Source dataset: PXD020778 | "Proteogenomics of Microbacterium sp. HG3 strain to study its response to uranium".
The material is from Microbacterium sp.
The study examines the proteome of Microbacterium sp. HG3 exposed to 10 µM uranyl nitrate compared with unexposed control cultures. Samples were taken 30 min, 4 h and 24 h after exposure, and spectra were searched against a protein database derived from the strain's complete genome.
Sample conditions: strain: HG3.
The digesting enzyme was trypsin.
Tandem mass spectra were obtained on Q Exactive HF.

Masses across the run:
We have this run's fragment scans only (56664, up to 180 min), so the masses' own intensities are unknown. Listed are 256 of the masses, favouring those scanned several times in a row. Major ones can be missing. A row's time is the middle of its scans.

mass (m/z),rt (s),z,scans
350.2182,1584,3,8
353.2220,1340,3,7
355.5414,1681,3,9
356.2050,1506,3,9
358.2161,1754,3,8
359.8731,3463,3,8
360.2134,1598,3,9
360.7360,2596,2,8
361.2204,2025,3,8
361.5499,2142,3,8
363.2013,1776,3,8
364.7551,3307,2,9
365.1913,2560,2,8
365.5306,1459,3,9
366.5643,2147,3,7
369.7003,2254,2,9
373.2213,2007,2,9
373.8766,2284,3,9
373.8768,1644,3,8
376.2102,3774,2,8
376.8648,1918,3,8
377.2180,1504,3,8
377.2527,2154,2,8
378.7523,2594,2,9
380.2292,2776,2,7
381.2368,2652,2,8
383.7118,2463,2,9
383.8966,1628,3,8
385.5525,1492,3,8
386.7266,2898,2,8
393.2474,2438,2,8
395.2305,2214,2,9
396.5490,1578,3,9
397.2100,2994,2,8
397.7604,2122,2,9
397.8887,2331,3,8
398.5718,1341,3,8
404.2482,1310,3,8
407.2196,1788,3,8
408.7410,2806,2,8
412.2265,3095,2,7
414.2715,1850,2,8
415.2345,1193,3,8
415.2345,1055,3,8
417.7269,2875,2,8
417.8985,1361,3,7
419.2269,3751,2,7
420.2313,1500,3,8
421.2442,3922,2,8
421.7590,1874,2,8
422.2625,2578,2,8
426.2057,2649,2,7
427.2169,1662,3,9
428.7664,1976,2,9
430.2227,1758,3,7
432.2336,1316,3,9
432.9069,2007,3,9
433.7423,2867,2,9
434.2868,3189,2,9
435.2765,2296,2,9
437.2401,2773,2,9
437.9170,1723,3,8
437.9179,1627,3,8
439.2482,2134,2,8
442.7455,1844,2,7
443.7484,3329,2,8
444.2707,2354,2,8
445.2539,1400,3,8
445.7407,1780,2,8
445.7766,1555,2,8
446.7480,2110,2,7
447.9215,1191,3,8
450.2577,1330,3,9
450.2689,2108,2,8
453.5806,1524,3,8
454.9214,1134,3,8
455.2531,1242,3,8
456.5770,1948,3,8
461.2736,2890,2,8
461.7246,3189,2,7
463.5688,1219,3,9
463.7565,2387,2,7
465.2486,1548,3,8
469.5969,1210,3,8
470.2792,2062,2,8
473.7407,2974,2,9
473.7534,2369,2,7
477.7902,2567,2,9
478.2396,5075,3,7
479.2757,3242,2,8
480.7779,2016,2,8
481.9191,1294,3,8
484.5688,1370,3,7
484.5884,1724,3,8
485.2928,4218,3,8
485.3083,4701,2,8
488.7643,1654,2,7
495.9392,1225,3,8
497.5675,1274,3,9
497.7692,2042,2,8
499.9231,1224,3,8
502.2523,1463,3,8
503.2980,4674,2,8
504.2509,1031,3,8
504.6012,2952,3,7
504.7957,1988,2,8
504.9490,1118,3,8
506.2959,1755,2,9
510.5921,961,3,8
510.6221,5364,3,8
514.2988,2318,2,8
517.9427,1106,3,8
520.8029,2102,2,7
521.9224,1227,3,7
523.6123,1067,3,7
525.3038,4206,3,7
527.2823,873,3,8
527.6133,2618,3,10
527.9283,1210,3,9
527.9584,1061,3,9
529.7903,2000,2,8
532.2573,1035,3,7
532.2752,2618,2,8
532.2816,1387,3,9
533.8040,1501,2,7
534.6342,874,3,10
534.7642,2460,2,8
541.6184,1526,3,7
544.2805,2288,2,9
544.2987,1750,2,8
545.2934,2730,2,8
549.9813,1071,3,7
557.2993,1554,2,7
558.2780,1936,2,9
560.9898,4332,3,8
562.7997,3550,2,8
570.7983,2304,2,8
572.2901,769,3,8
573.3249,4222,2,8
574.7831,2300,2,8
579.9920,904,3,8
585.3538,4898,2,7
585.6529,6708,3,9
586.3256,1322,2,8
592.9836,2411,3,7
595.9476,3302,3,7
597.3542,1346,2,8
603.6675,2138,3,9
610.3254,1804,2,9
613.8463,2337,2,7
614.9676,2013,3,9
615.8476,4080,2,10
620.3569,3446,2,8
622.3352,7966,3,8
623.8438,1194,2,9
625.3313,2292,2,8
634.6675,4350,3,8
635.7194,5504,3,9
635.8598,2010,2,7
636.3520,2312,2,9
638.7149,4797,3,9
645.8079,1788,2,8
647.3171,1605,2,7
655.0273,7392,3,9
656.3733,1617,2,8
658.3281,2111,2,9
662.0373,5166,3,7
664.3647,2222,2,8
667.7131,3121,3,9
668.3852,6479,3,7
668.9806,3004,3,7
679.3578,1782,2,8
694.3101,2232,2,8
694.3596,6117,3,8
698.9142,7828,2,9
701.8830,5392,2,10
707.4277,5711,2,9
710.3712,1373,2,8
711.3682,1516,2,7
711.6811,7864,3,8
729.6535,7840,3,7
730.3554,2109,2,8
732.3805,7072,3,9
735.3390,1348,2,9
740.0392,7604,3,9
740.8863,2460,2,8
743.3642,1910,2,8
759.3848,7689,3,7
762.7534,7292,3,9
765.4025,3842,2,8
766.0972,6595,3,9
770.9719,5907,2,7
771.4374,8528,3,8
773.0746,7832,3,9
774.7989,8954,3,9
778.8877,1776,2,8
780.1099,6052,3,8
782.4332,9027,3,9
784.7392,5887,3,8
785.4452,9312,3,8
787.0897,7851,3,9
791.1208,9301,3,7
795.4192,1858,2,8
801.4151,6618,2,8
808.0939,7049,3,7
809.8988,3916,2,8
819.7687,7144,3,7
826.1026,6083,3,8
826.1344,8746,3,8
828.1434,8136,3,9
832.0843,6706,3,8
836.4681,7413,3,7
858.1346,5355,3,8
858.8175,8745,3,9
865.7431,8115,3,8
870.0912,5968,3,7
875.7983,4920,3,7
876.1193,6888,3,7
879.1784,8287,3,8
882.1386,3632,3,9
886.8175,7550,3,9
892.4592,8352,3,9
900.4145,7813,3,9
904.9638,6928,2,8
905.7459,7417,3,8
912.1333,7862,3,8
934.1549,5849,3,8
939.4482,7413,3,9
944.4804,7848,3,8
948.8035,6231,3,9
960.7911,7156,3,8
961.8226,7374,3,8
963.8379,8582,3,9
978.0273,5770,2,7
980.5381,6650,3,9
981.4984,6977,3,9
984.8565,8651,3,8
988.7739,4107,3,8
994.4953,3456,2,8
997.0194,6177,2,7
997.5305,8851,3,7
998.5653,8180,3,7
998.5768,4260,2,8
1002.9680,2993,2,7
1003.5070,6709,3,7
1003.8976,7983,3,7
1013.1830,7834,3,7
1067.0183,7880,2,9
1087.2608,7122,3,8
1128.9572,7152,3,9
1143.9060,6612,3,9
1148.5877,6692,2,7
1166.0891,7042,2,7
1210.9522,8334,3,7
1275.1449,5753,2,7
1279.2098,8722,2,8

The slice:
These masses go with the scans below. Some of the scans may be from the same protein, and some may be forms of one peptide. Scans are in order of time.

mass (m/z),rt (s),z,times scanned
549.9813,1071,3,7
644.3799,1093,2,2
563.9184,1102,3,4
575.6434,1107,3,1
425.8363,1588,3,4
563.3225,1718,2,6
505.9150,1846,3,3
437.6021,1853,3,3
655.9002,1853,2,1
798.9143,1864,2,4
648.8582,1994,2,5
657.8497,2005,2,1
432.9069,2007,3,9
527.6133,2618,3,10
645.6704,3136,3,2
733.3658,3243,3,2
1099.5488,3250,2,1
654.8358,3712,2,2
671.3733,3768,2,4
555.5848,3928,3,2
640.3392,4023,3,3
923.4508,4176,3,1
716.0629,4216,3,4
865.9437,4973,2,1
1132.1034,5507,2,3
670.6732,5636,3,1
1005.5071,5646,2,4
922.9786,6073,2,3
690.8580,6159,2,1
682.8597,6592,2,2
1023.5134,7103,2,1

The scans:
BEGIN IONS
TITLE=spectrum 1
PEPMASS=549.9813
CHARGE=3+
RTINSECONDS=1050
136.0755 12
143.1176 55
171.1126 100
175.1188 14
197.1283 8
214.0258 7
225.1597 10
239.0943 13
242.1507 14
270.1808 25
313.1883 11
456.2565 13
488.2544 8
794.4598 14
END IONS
Fragment ions: {"y1 +R": 175.1188, "y4 +PPS": 456.2565, "b2 +VA": 171.1126, "b3 +V": 270.1808, "a2": 143.1176, "int. VP": 197.1283, "int. AVA": 242.1507, "int. AVAA": 313.1883}
Assignment: VAVAAGTAGRPAAVPPSR (90%)
Protein: ATP-grasp domain-containing protein (F6W70_15260, A0A4Y4B6G9, Microbacterium maritypicum)

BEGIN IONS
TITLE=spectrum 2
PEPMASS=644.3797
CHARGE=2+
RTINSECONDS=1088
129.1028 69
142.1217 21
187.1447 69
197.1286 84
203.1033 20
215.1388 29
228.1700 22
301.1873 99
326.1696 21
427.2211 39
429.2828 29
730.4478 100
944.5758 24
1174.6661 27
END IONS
Fragment ions: {"y3 +PGK": 301.1873, "y4 +K": 429.2828, "y7 +TTV": 730.4478, "y9 +TI": 944.5758, "y11 +TE": 1174.6661, "b2 +IT": 215.1388, "y1-H2O": 129.1028, "b2-H2O": 197.1286, "b3-H2O": 326.1696, "b4-H2O": 427.2211, "a2": 187.1447, "int. TT": 203.1033, "int. VK": 228.1700}
Assignment: ITETITTVKPGK (99%)

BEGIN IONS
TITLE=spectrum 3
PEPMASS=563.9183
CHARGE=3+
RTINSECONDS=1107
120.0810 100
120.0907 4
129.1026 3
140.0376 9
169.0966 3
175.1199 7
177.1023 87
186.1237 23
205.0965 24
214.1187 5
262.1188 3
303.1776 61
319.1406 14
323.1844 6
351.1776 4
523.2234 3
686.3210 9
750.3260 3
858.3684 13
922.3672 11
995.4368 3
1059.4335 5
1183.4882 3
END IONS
Fragment ions: {"y1 +R": 175.1199, "y2 +Q": 303.1776, "y6": 750.3260, "y8 +GD": 922.3672, "y9 +H": 1059.4335, "b2 +GF": 205.0965, "b3 +N": 319.1406, "y6-CH4SO": 686.3210, "y8-CH4SO": 858.3684, "y9-CH4SO": 995.4368, "a2": 177.1023, "int. NV-CO": 186.1237, "int. NV": 214.1187, "int. FN": 262.1188, "int. GGVH": 351.1776, "F immonium": 120.0810}
Assignment: GFNVGGVHGDM[Oxidation]GQDQR (90%)
Protein: RNA helicase (F6W70_05590, A0AAD3X5I7, Microbacterium maritypicum)

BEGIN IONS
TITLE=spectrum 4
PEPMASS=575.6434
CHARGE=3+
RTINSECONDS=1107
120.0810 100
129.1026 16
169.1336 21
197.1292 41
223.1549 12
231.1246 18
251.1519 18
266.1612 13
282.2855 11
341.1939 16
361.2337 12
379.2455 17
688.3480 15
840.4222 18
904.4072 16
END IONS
Fragment ions: {"y3 +GHK": 341.1939, "y6 +TM[Oxidation]V": 688.3480, "b2 +KH": 266.1612, "b3 +I": 379.2455, "y1-H2O": 129.1026, "y8-CH4SO": 840.4222, "b3-H2O": 361.2337, "int. PV-CO": 169.1336, "int. PV": 197.1292, "int. HI-CO": 223.1549, "int. HI": 251.1519, "F immonium": 120.0810}
Assignment: KHIPVFVSETM[Oxidation]VGHK (90%)
Protein: 30S ribosomal protein S19 (rpsS, A0ACD4B4A0, Microbacterium maritypicum)

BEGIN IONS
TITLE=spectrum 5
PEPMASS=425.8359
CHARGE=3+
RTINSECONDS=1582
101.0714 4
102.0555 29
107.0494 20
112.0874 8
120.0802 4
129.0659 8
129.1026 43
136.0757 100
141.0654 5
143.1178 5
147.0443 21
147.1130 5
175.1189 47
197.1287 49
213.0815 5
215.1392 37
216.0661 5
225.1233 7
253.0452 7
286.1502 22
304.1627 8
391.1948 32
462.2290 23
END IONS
Fragment ions: none
Assignment: no reliable match

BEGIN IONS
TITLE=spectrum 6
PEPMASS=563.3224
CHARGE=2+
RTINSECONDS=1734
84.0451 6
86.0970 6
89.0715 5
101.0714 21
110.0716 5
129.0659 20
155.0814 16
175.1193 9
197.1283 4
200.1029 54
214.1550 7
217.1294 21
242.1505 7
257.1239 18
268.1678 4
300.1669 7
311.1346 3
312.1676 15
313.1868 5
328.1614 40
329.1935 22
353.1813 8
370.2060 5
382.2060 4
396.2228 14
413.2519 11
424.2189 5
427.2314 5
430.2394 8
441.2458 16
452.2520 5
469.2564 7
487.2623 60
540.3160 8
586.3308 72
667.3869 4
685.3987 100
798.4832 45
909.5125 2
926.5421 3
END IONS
Fragment ions: {"y1 +R": 175.1193, "y3 +PG": 329.1935, "y4 +T": 430.2394, "y5 +G": 487.2623, "y6 +V": 586.3308, "y7 +V": 685.3987, "y8 +I": 798.4832, "y9 +Q": 926.5421, "b2 +AG": 129.0659, "b3 +A": 200.1029, "b4 +Q": 328.1614, "b5 +I": 441.2458, "b6 +V": 540.3160, "y3-NH3": 312.1676, "y5-H2O": 469.2564, "y7-H2O": 667.3869, "y9-NH3": 909.5125, "b4-NH3": 311.1346, "b5-NH3": 424.2189, "a2": 101.0714, "a4": 300.1669, "a5": 413.2519, "int. PG": 155.0814, "int. QI-CO": 214.1550, "int. QI": 242.1505, "int. GAQ": 257.1239, "int. AQI": 313.1868, "int. GAQI": 370.2060, "Q-NH3 immonium": 84.0451, "L/I immonium": 86.0970}
Assignment: AGAQIVVGTPGR (99%)
Protein: RNA helicase (F6W70_05590, A0AAD3X5I7, Microbacterium maritypicum)

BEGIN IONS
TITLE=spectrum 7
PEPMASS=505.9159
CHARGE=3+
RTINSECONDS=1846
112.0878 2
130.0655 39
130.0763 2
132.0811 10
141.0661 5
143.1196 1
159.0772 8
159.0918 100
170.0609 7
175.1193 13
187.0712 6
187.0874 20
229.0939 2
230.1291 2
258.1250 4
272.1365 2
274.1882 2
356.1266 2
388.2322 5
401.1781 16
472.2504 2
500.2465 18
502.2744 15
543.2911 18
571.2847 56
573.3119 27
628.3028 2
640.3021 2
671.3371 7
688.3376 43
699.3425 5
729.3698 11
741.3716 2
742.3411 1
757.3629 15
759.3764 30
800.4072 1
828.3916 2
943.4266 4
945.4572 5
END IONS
Fragment ions: {"y1 +R": 175.1193, "y2 +V": 274.1882, "y3 +N": 388.2322, "y4 +N": 502.2744, "y5 +A": 573.3119, "y6 +D": 688.3376, "y7 +A": 759.3764, "y8 +W": 945.4572, "b2 +RD": 272.1365, "b3 +E": 401.1781, "b4 +V": 500.2465, "b5 +A": 571.2847, "b6 +W": 757.3629, "b8 +AD": 943.4266, "y7-H2O": 741.3716, "y7-NH3": 742.3411, "a4": 472.2504, "a5": 543.2911, "a6": 729.3698, "int. AD-CO": 159.0772, "int. AD": 187.0712, "int. NN": 229.0939, "int. AW-CO": 230.1291, "int. AW": 258.1250, "R-NH3 immonium": 112.0878, "W immonium": 159.0918}
Assignment: RDEVAWADANNVR (99%)

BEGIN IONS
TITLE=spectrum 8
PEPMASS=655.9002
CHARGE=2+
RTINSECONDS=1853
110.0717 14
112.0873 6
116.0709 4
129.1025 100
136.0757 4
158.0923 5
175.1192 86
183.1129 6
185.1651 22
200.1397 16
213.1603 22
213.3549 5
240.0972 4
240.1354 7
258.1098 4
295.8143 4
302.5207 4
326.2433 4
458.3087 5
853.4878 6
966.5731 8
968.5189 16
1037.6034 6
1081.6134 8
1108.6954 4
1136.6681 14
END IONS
Fragment ions: {"y1 +R": 175.1192, "y4 +IAV": 458.3087, "b2 +VL": 213.1603, "b3 +I": 326.2433, "b8": 853.4878, "b9 +I": 966.5731, "b10 +A": 1037.6034, "b11 +V": 1136.6681, "y1-NH3": 158.0923, "y9-NH3": 968.5189, "y10-NH3": 1081.6134, "a2": 185.1651, "R-NH3 immonium": 112.0873}
Assignment: VLIANRGEIAVR (99%)
Protein: ATP-grasp domain-containing protein (F6W70_15260, A0A4Y4B6G9, Microbacterium maritypicum)

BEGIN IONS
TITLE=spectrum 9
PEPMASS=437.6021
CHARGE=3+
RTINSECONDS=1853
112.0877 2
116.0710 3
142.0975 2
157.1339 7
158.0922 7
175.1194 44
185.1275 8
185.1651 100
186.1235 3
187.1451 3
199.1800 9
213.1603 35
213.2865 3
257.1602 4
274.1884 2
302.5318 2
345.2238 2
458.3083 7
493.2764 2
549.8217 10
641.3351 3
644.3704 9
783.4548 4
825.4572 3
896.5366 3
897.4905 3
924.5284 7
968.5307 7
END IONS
The same neutral mass as scan 8, in a different charge state and at about the same time. The peaks in common include scan 8's b2, y1 and y4.
Fragment ions: {"y1 +R": 175.1194, "y2 +V": 274.1884, "y3 +A": 345.2238, "y4 +I": 458.3083, "y6 +GE": 644.3704, "y9 2+ +ANR": 493.2764, "y10 2+ +I": 549.8217, "b2 +VL": 213.1603, "y1-NH3": 158.0922, "y2-NH3": 257.1602, "y7-NH3": 783.4548, "y8-NH3": 897.4905, "y9-NH3": 968.5307, "a2": 185.1651, "int. IA-CO": 157.1339, "int. IA": 185.1275, "R-NH3 immonium": 112.0877}
Assignment: VLIANRGEIAVR (99%)
Protein: ATP-grasp domain-containing protein (F6W70_15260, A0A4Y4B6G9, Microbacterium maritypicum)

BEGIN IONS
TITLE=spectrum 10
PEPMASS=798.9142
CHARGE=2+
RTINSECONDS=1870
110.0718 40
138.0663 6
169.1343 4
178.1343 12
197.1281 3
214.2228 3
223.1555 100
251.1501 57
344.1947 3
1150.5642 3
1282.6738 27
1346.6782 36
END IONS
Fragment ions: {"y10": 1150.5642, "y12 +PV": 1346.6782, "b2 +HI": 251.1501, "y12-CH4SO": 1282.6738, "a2": 223.1555, "int. PV-CO": 169.1343, "int. PV": 197.1281, "int. PVF": 344.1947, "H immonium": 110.0718}
Assignment: HIPVFVSETM[Oxidation]VGHK (60%)
Protein: 30S ribosomal protein S19 (rpsS, A0ACD4B4A0, Microbacterium maritypicum), if the peptide is right

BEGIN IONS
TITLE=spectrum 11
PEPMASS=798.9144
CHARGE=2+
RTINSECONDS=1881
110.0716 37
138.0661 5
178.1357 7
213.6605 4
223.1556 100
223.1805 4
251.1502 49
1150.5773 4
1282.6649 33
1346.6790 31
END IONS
Fragment ions: {"y10": 1150.5773, "y12 +PV": 1346.6790, "b2 +HI": 251.1502, "a2": 223.1556, "H immonium": 110.0716}
Assignment: HIPVFVSETM[Oxidation]VGHK (60%)
Protein: 30S ribosomal protein S19 (rpsS, A0ACD4B4A0, Microbacterium maritypicum), if the peptide is right

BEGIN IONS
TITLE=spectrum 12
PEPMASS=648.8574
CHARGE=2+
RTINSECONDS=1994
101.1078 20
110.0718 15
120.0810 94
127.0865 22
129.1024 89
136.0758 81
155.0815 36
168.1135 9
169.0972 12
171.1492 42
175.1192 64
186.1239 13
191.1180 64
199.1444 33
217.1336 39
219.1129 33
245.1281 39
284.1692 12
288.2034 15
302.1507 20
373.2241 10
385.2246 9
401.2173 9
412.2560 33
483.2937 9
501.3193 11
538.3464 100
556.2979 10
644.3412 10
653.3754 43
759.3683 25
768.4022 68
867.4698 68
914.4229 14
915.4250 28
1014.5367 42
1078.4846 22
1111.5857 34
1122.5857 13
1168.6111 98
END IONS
Fragment ions: {"y1 +R": 175.1192, "y2 +L": 288.2034, "y4 +HL": 538.3464, "y5 +D": 653.3754, "y6 +D": 768.4022, "y7 +V": 867.4698, "y8 +F": 1014.5367, "y9 +P": 1111.5857, "y9 2+": 556.2979, "y10 +G": 1168.6111, "b2 +KG": 186.1239, "b6": 644.3412, "b7 +D": 759.3683, "b10 +HLL": 1122.5857, "b2-H2O": 168.1135, "b2-NH3": 169.0972, "a1": 101.1078, "int. GP-CO": 127.0865, "int. GP": 155.0815, "int. PF-CO": 217.1336, "int. PF": 245.1281, "int. GPF": 302.1507, "int. GPFV": 401.2173, "H immonium": 110.0718, "F immonium": 120.0810}
Assignment: KGPFVDDHLLR (99%)
Protein: 30S ribosomal protein S19 (rpsS, A0ACD4B4A0, Microbacterium maritypicum)

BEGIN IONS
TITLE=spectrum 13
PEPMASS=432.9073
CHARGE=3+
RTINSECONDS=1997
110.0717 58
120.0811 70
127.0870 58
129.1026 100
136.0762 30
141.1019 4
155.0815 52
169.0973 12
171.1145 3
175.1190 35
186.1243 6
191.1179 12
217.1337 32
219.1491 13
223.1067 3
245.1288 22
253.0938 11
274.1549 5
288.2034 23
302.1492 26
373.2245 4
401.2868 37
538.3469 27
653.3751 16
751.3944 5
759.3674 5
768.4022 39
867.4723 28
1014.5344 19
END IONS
Same neutral mass as scan 12, in a different charge state and at about the same time. Shared peaks include that scan's b7, y1, y2, y4, y5, y6, y7 and y8.
Fragment ions: {"y1 +R": 175.1190, "y2 +L": 288.2034, "y3 +L": 401.2868, "y4 +H": 538.3469, "y5 +D": 653.3751, "y6 +D": 768.4022, "y7 +V": 867.4723, "y8 +F": 1014.5344, "b2 +KG": 186.1243, "b7": 759.3674, "b2-NH3": 169.0973, "int. GP-CO": 127.0870, "int. GP": 155.0815, "int. PF-CO": 217.1337, "int. PF": 245.1288, "int. DH": 253.0938, "int. GPF": 302.1492, "H immonium": 110.0717, "F immonium": 120.0811}
Assignment: KGPFVDDHLLR (99%)
Protein: 30S ribosomal protein S19 (rpsS, A0ACD4B4A0, Microbacterium maritypicum)

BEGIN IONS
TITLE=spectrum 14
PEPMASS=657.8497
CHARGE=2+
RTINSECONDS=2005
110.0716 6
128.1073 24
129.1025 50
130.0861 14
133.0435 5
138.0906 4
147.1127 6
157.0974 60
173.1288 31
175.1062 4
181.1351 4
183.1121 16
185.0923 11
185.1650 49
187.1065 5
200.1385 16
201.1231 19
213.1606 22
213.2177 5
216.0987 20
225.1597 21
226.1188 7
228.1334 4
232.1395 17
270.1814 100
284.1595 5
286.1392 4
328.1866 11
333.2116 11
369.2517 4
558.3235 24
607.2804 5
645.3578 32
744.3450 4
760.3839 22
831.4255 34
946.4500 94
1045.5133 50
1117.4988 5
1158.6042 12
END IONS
Fragment ions: {"y1 +K": 147.1127, "y3 +SV": 333.2116, "y5 +PQ": 558.3235, "y6 +S": 645.3578, "y7 +D": 760.3839, "y8 +A": 831.4255, "y9 +D": 946.4500, "y10 +V": 1045.5133, "y11 +L": 1158.6042, "b2 +GV": 157.0974, "b3 +L": 270.1814, "b4 +V": 369.2517, "y1-NH3": 130.0861, "a2": 129.1025, "int. SP": 185.0923, "int. VL-CO": 185.1650, "int. SV": 187.1065, "int. VL": 213.1606, "int. QS": 216.0987, "int. PQ": 226.1188, "int. VDA": 286.1392, "int. LVD": 328.1866}
Assignment: GVLVDADSPQSVK (99%)

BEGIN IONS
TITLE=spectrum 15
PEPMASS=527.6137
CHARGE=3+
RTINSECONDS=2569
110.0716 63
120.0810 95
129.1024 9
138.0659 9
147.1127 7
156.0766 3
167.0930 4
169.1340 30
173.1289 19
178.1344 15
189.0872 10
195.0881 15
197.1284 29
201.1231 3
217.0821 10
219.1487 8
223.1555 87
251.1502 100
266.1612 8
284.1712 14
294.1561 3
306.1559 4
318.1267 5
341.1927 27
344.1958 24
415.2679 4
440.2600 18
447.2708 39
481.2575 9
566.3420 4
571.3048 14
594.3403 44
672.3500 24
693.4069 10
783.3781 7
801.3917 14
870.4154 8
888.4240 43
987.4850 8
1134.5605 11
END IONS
Fragment ions: {"y1 +K": 147.1127, "y2 +H": 284.1712, "y3 +G": 341.1927, "y4 +V": 440.2600, "y5 +M": 571.3048, "y6 +T": 672.3500, "y7 +E": 801.3917, "y8 +S": 888.4240, "y9 +V": 987.4850, "y10 +F": 1134.5605, "b2 +HI": 251.1502, "b4 +PV": 447.2708, "b5 +F": 594.3403, "b6 +V": 693.4069, "y1-H2O": 129.1024, "y2-H2O": 266.1612, "y7-H2O": 783.3781, "y8-H2O": 870.4154, "a2": 223.1555, "a5": 566.3420, "int. GH-CO": 167.0930, "int. PV-CO": 169.1340, "int. SE-CO": 189.0872, "int. GH": 195.0881, "int. PV": 197.1284, "int. SE": 217.0821, "int. VGH": 294.1561, "int. SET": 318.1267, "int. PVF": 344.1958, "H immonium": 110.0716, "F immonium": 120.0810}
Assignment: HIPVFVSETMVGHK (99%)
Protein: 30S ribosomal protein S19 (rpsS, A0ACD4B4A0, Microbacterium maritypicum)

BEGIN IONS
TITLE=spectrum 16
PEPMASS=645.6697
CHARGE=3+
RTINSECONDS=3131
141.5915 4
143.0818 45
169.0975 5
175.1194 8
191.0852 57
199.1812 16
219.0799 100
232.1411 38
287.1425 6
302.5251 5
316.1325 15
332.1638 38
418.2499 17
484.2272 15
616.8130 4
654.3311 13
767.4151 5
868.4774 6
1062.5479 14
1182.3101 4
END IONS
Fragment ions: {"y1 +R": 175.1194, "y2 +G": 232.1411, "y4 +HD": 484.2272, "y6 +AV": 654.3311, "y7 +I": 767.4151, "y10 +GHT": 1062.5479, "b2 +SM": 219.0799, "b3 +I": 332.1638, "a2": 191.0852, "int. PA": 169.0975, "int. PAM[Oxidation]": 316.1325}
Assignment: SMIIPAM[Oxidation]LGHTIAVHDGR (99%)
Protein: 30S ribosomal protein S19 (rpsS, A0ACD4B4A0, Microbacterium maritypicum)

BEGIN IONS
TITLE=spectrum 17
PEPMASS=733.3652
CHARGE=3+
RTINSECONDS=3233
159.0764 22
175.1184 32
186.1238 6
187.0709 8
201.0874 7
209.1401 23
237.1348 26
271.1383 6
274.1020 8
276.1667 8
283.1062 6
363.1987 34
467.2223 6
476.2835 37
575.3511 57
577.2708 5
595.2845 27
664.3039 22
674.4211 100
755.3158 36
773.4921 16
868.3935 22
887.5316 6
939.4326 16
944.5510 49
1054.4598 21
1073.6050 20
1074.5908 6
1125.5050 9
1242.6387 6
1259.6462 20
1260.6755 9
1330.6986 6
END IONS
Fragment ions: {"y1 +R": 175.1184, "y2 +T": 276.1667, "y3 +S": 363.1987, "y4 +I": 476.2835, "y5 +V": 575.3511, "y6 +V": 674.4211, "y7 +V": 773.4921, "y8 +N": 887.5316, "y9 +G": 944.5510, "y10 +E": 1073.6050, "y12 +DA": 1259.6462, "y13 +A": 1330.6986, "b2 +HV": 237.1348, "b4 +ET": 467.2223, "b5 +Q": 595.2845, "b6 +C[Carbamidomethyl]": 755.3158, "b7 +L": 868.3935, "b8 +A": 939.4326, "b9 +D": 1054.4598, "b10 +A": 1125.5050, "y12-NH3": 1242.6387, "b5-H2O": 577.2708, "a2": 209.1401, "int. AD-CO": 159.0764, "int. AD": 187.0709, "int. AE": 201.0874, "int. GNV": 271.1383}
Assignment: HVETQC[Carbamidomethyl]LADAEGNVVVISTR (99%)
Protein: ATP-grasp domain-containing protein (F6W70_15260, A0A4Y4B6G9, Microbacterium maritypicum)

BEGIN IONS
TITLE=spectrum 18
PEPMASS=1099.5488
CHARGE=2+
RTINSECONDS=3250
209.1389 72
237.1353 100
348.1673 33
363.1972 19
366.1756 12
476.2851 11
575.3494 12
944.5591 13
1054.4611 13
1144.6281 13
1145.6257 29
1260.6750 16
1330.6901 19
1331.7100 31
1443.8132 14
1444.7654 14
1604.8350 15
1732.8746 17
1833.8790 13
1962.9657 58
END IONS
The same neutral mass as scan 17, in a different charge state and at about the same time. Recurring here: that scan's b2, b9, y3, y4, y5, y9 and y13.
Fragment ions: {"y3 +STR": 363.1972, "y4 +I": 476.2851, "y5 +V": 575.3494, "y9": 944.5591, "y11 +AE": 1144.6281, "y13 +AD": 1330.6901, "b2 +HV": 237.1353, "b3 +E": 366.1756, "b9": 1054.4611, "b3-H2O": 348.1673, "a2": 209.1389}
Assignment: HVETQC[Carbamidomethyl]LADAEGNVVVISTR (90%)
Protein: ATP-grasp domain-containing protein (F6W70_15260, A0A4Y4B6G9, Microbacterium maritypicum)

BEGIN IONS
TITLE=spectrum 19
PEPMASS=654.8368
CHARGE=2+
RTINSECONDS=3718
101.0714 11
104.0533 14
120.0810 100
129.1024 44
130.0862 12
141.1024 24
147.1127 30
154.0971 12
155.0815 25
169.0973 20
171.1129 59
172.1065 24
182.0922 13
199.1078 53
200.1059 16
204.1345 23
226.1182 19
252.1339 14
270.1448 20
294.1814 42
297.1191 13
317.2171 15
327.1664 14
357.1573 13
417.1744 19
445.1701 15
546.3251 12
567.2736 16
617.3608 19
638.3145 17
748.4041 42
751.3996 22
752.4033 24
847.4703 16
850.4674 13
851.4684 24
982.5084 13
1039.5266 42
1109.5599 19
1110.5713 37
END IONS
Fragment ions: {"y1 +K": 147.1127, "y2 +G": 204.1345, "y3 +L": 317.2171, "y6 +SAA": 546.3251, "y7 +A": 617.3608, "y8 +M": 748.4041, "y9 +V": 847.4703, "y11 +DF": 1109.5599, "b2 +QA": 200.1059, "y1-H2O": 129.1024, "y1-NH3": 130.0862, "b2-H2O": 182.0922, "b3-H2O": 297.1191, "b4-NH3": 445.1701, "a1": 101.0714, "a2": 172.1065, "int. LG": 171.1129, "M immonium": 104.0533, "F immonium": 120.0810}
Assignment: QADFVMASAALGK (99%)
Protein: ABC transporter permease (MLI01_17750, A0A4Y4B8Z2, Microbacterium maritypicum)
Probably mixed in: TPAGMVLATGDFK [z=2] - b2 199.1078, b3 270.1448, y2 294.1814, b4 327.1664, y5 567.2736, y6 638.3145, y7 751.3996, y8 850.4674

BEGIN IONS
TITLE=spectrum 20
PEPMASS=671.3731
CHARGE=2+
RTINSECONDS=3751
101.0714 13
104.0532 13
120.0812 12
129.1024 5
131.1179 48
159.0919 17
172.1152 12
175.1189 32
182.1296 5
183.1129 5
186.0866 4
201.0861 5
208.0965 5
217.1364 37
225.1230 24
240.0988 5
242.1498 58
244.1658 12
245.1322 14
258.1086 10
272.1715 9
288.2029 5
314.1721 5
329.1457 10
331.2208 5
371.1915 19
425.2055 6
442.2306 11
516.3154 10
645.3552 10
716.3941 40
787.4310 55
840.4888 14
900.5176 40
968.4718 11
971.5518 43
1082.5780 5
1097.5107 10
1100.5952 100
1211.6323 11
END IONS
Fragment ions: {"y1 +R": 175.1189, "y4 +LVE": 516.3154, "y5 +E": 645.3552, "y6 +A": 716.3941, "y7 +A": 787.4310, "y8 +L": 900.5176, "y9 +A": 971.5518, "y10 +E": 1100.5952, "b2 +IQ": 242.1498, "b3 +E": 371.1915, "b4 +A": 442.2306, "y10-H2O": 1082.5780, "y11-NH3": 1211.6323, "b2-NH3": 225.1230, "b4-NH3": 425.2055, "int. EA": 201.0861, "int. QE-H2O": 240.0988, "int. QE": 258.1086, "int. EAL": 314.1721, "int. QEA": 329.1457, "Q immonium": 101.0714}
Assignment: IQEALAAELVER (99%)

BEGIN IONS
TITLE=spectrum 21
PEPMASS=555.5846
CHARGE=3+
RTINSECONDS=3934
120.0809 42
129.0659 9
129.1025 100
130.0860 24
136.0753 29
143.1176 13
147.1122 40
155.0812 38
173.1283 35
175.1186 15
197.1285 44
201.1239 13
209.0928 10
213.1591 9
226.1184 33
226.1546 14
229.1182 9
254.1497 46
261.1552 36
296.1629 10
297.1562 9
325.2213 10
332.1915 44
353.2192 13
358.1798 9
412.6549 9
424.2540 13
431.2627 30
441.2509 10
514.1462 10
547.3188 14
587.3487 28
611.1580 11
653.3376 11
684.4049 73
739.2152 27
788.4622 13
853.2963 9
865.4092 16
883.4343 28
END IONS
Fragment ions: none
Assignment: no reliable match

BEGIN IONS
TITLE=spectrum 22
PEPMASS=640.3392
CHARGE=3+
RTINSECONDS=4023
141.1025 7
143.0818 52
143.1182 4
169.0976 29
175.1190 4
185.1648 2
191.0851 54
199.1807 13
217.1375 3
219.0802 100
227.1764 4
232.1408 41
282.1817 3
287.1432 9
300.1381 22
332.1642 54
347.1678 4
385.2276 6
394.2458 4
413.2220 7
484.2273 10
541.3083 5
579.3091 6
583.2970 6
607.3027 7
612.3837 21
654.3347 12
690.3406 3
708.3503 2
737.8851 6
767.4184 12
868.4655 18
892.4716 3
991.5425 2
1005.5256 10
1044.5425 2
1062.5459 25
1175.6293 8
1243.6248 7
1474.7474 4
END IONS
Relative to scan 16, this peptide measures about 15.99 Da lighter. The peaks in common include scan 16's b2, b3, y1, y2, y4, y6, y7 and y10.
Fragment ions: {"y1 +R": 175.1190, "y2 +G": 232.1408, "y3 +D": 347.1678, "y4 +H": 484.2273, "y5 +V": 583.2970, "y6 +A": 654.3347, "y7 +I": 767.4184, "y8 +T": 868.4655, "y9 +H": 1005.5256, "y10 +G": 1062.5459, "y11 +L": 1175.6293, "y14 2+ +PAM": 737.8851, "b2 +SM": 219.0802, "b3 +I": 332.1642, "y10-H2O": 1044.5425, "y11-H2O 2+": 579.3091, "a2": 191.0851, "int. PA-CO": 141.1025, "int. PA": 169.0976, "int. II-CO": 199.1807, "int. II": 227.1764, "int. IPA": 282.1817, "int. PAM": 300.1381, "int. IPAM": 413.2220, "int. PAMLGH": 607.3027}
Assignment: SMIIPAMLGHTIAVHDGR (99%)
Protein: 30S ribosomal protein S19 (rpsS, A0ACD4B4A0, Microbacterium maritypicum)

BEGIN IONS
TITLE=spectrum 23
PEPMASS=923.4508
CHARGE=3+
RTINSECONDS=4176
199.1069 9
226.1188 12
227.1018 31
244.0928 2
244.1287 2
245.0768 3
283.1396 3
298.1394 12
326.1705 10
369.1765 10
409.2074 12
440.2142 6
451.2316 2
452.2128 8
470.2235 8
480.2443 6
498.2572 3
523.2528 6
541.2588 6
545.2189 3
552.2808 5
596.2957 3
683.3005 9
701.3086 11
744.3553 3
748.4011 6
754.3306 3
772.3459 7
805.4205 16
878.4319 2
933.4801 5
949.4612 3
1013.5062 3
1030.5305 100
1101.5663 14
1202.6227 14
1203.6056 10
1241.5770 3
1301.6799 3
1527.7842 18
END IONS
Fragment ions: {"y3 +FER": 451.2316, "y3 2+": 226.1188, "y4 +T": 552.2808, "y5 2+ +V": 326.1705, "y6 +P": 748.4011, "y7 +G": 805.4205, "y8 +Q": 933.4801, "y9 +P": 1030.5305, "y10 +A": 1101.5663, "y11 +T": 1202.6227, "y12 +V": 1301.6799, "y14 +PE": 1527.7842, "b3 +GAD": 244.0928, "b6 +ETA": 545.2189, "b8 +GV": 701.3086, "b9 +A": 772.3459, "b14": 1241.5770, "y9-NH3": 1013.5062, "b8-H2O": 683.3005, "b9-H2O": 754.3306, "a9": 744.3553, "int. TP": 199.1069, "int. PE": 227.1018, "int. AAT": 244.1287, "int. DE": 245.0768, "int. PQG": 283.1396, "int. APE": 298.1394, "int. APEA": 369.1765, "int. PEAAT": 470.2235, "int. PEVTA": 498.2572}
Assignment: GADETAGVAPEAATPEVTAPQGPVTFER (99%)

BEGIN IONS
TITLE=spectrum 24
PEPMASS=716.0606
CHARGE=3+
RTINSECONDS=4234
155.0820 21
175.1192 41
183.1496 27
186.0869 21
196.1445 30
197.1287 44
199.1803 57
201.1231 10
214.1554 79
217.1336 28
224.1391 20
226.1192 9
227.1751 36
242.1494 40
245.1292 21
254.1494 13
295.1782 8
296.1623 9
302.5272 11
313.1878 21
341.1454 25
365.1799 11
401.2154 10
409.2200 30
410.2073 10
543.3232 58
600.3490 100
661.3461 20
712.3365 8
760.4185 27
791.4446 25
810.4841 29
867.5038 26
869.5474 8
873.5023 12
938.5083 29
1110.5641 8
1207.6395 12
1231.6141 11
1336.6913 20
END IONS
Fragment ions: none
Assignment: none found
Several fragments fit a peptide of similar m/z: ILIADHQFPGADGPLGPTAVR [z=3] - y1 175.1192, b2 227.1751, y5 543.3232, y6 600.3490, b7 791.4446, y8 810.4841, y9 867.5038, b8 938.5083, y13 1207.6395

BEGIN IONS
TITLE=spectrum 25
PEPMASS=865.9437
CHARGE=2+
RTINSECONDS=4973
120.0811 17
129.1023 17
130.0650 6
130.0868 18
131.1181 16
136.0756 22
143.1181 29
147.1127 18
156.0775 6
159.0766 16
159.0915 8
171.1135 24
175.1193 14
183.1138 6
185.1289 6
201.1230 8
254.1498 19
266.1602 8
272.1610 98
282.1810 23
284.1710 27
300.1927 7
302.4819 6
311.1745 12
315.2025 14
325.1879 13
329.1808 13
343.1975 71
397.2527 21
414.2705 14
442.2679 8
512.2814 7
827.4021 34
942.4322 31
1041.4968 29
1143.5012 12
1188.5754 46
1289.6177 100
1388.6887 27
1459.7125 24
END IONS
Fragment ions: {"y1 +K": 147.1127, "y2 +H": 284.1710, "y3 +L": 397.2527, "y4 +D": 512.2814, "y6 +WE": 827.4021, "y7 +D": 942.4322, "y8 +V": 1041.4968, "y9 +F": 1188.5754, "y10 +T": 1289.6177, "y11 +V": 1388.6887, "y12 +A": 1459.7125, "b2 +TG": 159.0766, "b3 +I": 272.1610, "b4 +A": 343.1975, "b5 +V": 442.2679, "y1-H2O": 129.1023, "y1-NH3": 130.0868, "y2-H2O": 266.1602, "b3-H2O": 254.1498, "b4-H2O": 325.1879, "a4": 315.2025, "a5": 414.2705, "int. GI-CO": 143.1181, "int. GI": 171.1135, "int. VT-H2O": 183.1138, "int. IA": 185.1289, "int. VT": 201.1230, "F immonium": 120.0811, "W immonium": 159.0915}
Assignment: TGIAVTFVDWEDLHK (99%)
Protein: RNA helicase (F6W70_05590, A0AAD3X5I7, Microbacterium maritypicum)

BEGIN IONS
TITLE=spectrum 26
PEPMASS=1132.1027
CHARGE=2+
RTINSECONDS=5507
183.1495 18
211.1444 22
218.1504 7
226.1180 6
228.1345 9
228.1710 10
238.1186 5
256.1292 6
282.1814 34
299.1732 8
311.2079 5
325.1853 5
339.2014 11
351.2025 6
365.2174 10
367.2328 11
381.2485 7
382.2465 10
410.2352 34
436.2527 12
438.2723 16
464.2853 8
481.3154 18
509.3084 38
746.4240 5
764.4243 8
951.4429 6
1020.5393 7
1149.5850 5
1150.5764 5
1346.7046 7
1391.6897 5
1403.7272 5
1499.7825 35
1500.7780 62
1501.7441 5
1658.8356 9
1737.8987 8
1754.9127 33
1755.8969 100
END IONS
Fragment ions: {"y2 +AK": 218.1504, "y3 +F": 365.2174, "y4 +A": 436.2527, "y10": 1020.5393, "y11 +E": 1149.5850, "y15": 1499.7825, "y18 +PGT": 1754.9127, "b3 +VGA": 228.1345, "b4 +P": 325.1853, "b5 +L": 438.2723, "b6 +A": 509.3084, "b9 +PGT": 764.4243, "y18-NH3": 1737.8987, "b9-H2O": 746.4240, "a6": 481.3154, "int. GAP": 226.1180, "int. PGT-H2O": 238.1186, "int. PGT": 256.1292, "int. APL": 282.1814, "int. GAPL": 339.2014, "int. PGPV": 351.2025, "y15 iso1": 1500.7780}
Assignment: VGAPLAPGTPGPVEGADEVIAFAK (90%)
Protein: ATP-grasp domain-containing protein (F6W70_15260, A0A4Y4B6G9, Microbacterium maritypicum)

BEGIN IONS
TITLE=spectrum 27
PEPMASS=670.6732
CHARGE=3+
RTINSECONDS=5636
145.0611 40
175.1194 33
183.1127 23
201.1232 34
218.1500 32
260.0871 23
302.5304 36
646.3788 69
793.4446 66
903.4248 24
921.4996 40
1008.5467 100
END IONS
Fragment ions: {"y2 +AK": 218.1500, "y6": 646.3788, "y7 +F": 793.4446, "y9 +GA": 921.4996, "y10 +S": 1008.5467, "a2": 201.1232, "int. SG": 145.0611, "int. DSG": 260.0871}
Assignment: LDSGVTAGDSVSGAFDSLLAK (90%)
Protein: a variant or close relative of ATP-grasp domain-containing protein (F6W70_15260, A0A4Y4B6G9, Microbacterium maritypicum)

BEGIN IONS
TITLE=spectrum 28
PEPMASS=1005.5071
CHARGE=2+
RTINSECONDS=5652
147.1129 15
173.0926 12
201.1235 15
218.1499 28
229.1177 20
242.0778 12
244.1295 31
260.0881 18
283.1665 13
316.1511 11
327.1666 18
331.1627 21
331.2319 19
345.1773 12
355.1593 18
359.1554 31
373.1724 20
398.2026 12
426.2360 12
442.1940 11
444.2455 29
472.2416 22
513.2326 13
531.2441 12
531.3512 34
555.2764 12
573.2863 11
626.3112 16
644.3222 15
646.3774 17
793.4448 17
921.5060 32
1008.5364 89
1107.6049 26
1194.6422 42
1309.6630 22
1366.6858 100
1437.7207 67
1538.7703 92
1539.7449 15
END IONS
Same neutral mass as scan 27, at another charge and at about the same time. Recurring here: scan 27's y2, y6, y7, y9 and y10.
Fragment ions: {"y1 +K": 147.1129, "y2 +A": 218.1499, "y3 +L": 331.2319, "y5 +SL": 531.3512, "y6 +D": 646.3774, "y7 +F": 793.4448, "y9 +GA": 921.5060, "y10 +S": 1008.5364, "y11 +V": 1107.6049, "y12 +S": 1194.6422, "y13 +D": 1309.6630, "y14 +G": 1366.6858, "y15 +A": 1437.7207, "y16 +T": 1538.7703, "b2 +LD": 229.1177, "b3 +S": 316.1511, "b4 +G": 373.1724, "b5 +V": 472.2416, "b6 +T": 573.2863, "b7 +A": 644.3222, "b4-H2O": 355.1593, "b6-H2O": 555.2764, "b7-H2O": 626.3112, "a2": 201.1235, "a4": 345.1773, "a5": 444.2455, "int. TA": 173.0926, "int. DSG-H2O": 242.0778, "int. SGV": 244.1295, "int. DSG": 260.0881, "int. SVSG": 331.1627, "int. DSGV": 359.1554}
Assignment: LDSGVTAGDSVSGAFDSLLAK (99%)
Protein: a variant or close relative of ATP-grasp domain-containing protein (F6W70_15260, A0A4Y4B6G9, Microbacterium maritypicum)

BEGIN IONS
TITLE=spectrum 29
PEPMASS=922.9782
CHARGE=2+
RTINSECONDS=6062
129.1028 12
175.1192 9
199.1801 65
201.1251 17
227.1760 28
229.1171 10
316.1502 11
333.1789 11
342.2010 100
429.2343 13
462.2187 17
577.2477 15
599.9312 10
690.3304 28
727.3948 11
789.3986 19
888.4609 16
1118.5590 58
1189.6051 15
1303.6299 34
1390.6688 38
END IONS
Fragment ions: {"y3 +ADK": 333.1789, "y4 +E": 462.2187, "y5 +D": 577.2477, "y6 +L": 690.3304, "y7 +V": 789.3986, "y8 +V": 888.4609, "y10 +TE": 1118.5590, "y11 +A": 1189.6051, "y12 +N": 1303.6299, "y13 +S": 1390.6688, "b2 +LL": 227.1760, "b3 +D": 342.2010, "b7": 727.3948, "y1-H2O": 129.1028, "y3-NH3": 316.1502, "a2": 199.1801, "int. LS": 201.1251, "int. LD": 229.1171, "int. LDLS": 429.2343}
Assignment: LLDLSNATEVVLDEADK (99%)
Protein: RNA helicase (F6W70_05590, A0AAD3X5I7, Microbacterium maritypicum)

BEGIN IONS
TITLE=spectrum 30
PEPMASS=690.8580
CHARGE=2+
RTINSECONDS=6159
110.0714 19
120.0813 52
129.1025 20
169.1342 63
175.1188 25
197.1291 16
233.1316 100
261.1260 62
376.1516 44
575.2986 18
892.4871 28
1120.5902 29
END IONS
Fragment ions: {"y5": 575.2986, "y8 +GFL": 892.4871, "y10 +DL": 1120.5902, "b2 +M[Oxidation]L": 261.1260, "b3 +D": 376.1516, "y1-H2O": 129.1025, "b2-CH4SO": 197.1291, "a2": 233.1316, "F immonium": 120.0813}
Assignment: M[Oxidation]LDLGFLADIEK (90%)
Protein: RNA helicase (F6W70_05590, A0AAD3X5I7, Microbacterium maritypicum)

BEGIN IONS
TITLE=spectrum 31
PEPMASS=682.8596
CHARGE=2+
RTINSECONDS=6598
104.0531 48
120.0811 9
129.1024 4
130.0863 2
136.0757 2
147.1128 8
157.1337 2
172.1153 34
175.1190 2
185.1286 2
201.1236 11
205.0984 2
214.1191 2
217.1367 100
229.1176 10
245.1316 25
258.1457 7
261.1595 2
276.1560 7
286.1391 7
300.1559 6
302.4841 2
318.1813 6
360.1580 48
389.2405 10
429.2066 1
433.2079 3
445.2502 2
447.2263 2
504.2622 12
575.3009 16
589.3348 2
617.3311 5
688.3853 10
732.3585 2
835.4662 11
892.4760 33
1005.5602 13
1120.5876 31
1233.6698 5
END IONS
Against scan 30, the neutral mass is about 16.00 Da lighter. The peaks in common include scan 30's y5, y8 and y10. Moved by the same mass: scan 30's b2 to 245.1316, b3 to 360.1580.
Fragment ions: {"y1 +K": 147.1128, "y2 +E": 276.1560, "y3 +I": 389.2405, "y4 +D": 504.2622, "y5 +A": 575.3009, "y6 +L": 688.3853, "y8 +GF": 892.4760, "y9 +L": 1005.5602, "y10 +D": 1120.5876, "y11 +L": 1233.6698, "b2 +ML": 245.1316, "b3 +D": 360.1580, "y1-H2O": 129.1024, "y1-NH3": 130.0863, "y2-H2O": 258.1457, "a2": 217.1367, "int. LA-CO": 157.1337, "int. LA": 185.1286, "int. LD-CO": 201.1236, "int. GF": 205.0984, "int. LD": 229.1176, "int. FL": 261.1595, "int. DLG": 286.1391, "int. LAD": 300.1559, "int. LGF": 318.1813, "int. DLGF": 433.2079, "int. FLAD": 447.2263, "M immonium": 104.0531, "F immonium": 120.0811}
Assignment: MLDLGFLADIEK (99%)
Protein: RNA helicase (F6W70_05590, A0AAD3X5I7, Microbacterium maritypicum)

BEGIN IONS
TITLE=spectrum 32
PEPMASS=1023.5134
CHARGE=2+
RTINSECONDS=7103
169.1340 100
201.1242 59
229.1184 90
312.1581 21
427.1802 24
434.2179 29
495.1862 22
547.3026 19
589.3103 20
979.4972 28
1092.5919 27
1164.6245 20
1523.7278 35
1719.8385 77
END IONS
Fragment ions: {"y4": 434.2179, "y5 +I": 547.3026, "y9": 979.4972, "y10 +L": 1092.5919, "b2 +EV": 229.1184, "a2": 201.1242, "int. PVD": 312.1581, "int. PVDD": 427.1802}
Assignment: EVVPVDDEALDFAVIAMGR (90%)

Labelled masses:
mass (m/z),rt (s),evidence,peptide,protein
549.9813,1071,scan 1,VAVAAGTAGRPAAVPPSR,ATP-grasp domain-containing protein (A0A4Y4B6G9)
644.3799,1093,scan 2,ITETITTVKPGK,-
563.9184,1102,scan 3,GFNVGGVHGDM[Oxidation]GQDQR,RNA helicase (A0AAD3X5I7)
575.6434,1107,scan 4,KHIPVFVSETM[Oxidation]VGHK,rpsS
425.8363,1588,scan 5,not assigned,-
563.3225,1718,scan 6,AGAQIVVGTPGR,RNA helicase (A0AAD3X5I7)
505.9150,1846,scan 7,RDEVAWADANNVR,-
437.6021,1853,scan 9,VLIANRGEIAVR,ATP-grasp domain-containing protein (A0A4Y4B6G9)
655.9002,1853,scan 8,VLIANRGEIAVR,ATP-grasp domain-containing protein (A0A4Y4B6G9)
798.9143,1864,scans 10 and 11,HIPVFVSETM[Oxidation]VGHK (uncertain),"rpsS, if the peptide is right"
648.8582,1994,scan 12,KGPFVDDHLLR,rpsS
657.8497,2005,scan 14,GVLVDADSPQSVK,-
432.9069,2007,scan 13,KGPFVDDHLLR,rpsS
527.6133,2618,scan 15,HIPVFVSETMVGHK,rpsS
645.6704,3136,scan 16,SMIIPAM[Oxidation]LGHTIAVHDGR,rpsS
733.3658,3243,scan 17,HVETQC[Carbamidomethyl]LADAEGNVVVISTR,ATP-grasp domain-containing protein (A0A4Y4B6G9)
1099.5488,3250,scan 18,HVETQC[Carbamidomethyl]LADAEGNVVVISTR,ATP-grasp domain-containing protein (A0A4Y4B6G9)
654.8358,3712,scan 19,QADFVMASAALGK,ABC transporter permease (A0A4Y4B8Z2)
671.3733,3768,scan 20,IQEALAAELVER,-
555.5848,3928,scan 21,not assigned,-
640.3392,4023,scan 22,SMIIPAMLGHTIAVHDGR,rpsS
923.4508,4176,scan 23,GADETAGVAPEAATPEVTAPQGPVTFER,-
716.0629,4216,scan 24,not assigned,-
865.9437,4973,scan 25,TGIAVTFVDWEDLHK,RNA helicase (A0AAD3X5I7)
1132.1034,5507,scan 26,VGAPLAPGTPGPVEGADEVIAFAK,ATP-grasp domain-containing protein (A0A4Y4B6G9)
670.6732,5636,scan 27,LDSGVTAGDSVSGAFDSLLAK,a variant or close relative of ATP-grasp domain-containing protein (A0A4Y4B6G9)
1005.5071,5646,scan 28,LDSGVTAGDSVSGAFDSLLAK,a variant or close relative of ATP-grasp domain-containing protein (A0A4Y4B6G9)
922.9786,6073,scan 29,LLDLSNATEVVLDEADK,RNA helicase (A0AAD3X5I7)
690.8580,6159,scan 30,M[Oxidation]LDLGFLADIEK,RNA helicase (A0AAD3X5I7)
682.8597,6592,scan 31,MLDLGFLADIEK,RNA helicase (A0AAD3X5I7)
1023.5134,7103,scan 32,EVVPVDDEALDFAVIAMGR,-

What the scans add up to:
- Scans 1, 8, 9, 17, 18, 26, 27 and 28: 5 peptides of ATP-grasp domain-containing protein (F6W70_15260, A0A4Y4B6G9, Microbacterium maritypicum) or of its close relatives.
- Scans 3, 6, 25, 29, 30 and 31: 5 peptides of RNA helicase (F6W70_05590, A0AAD3X5I7, Microbacterium maritypicum). These scans cover residues 120-131, 140-168, 267-282 and 340-354 of its 506 residues.
- Scans 4, 12, 13, 15, 16 and 22: 4 peptides of 30S ribosomal protein S19 (rpsS, A0ACD4B4A0, Microbacterium maritypicum). These scans cover residues 7-17 and 38-70 of its 93 residues. Scans 10 and 11 may belong here too.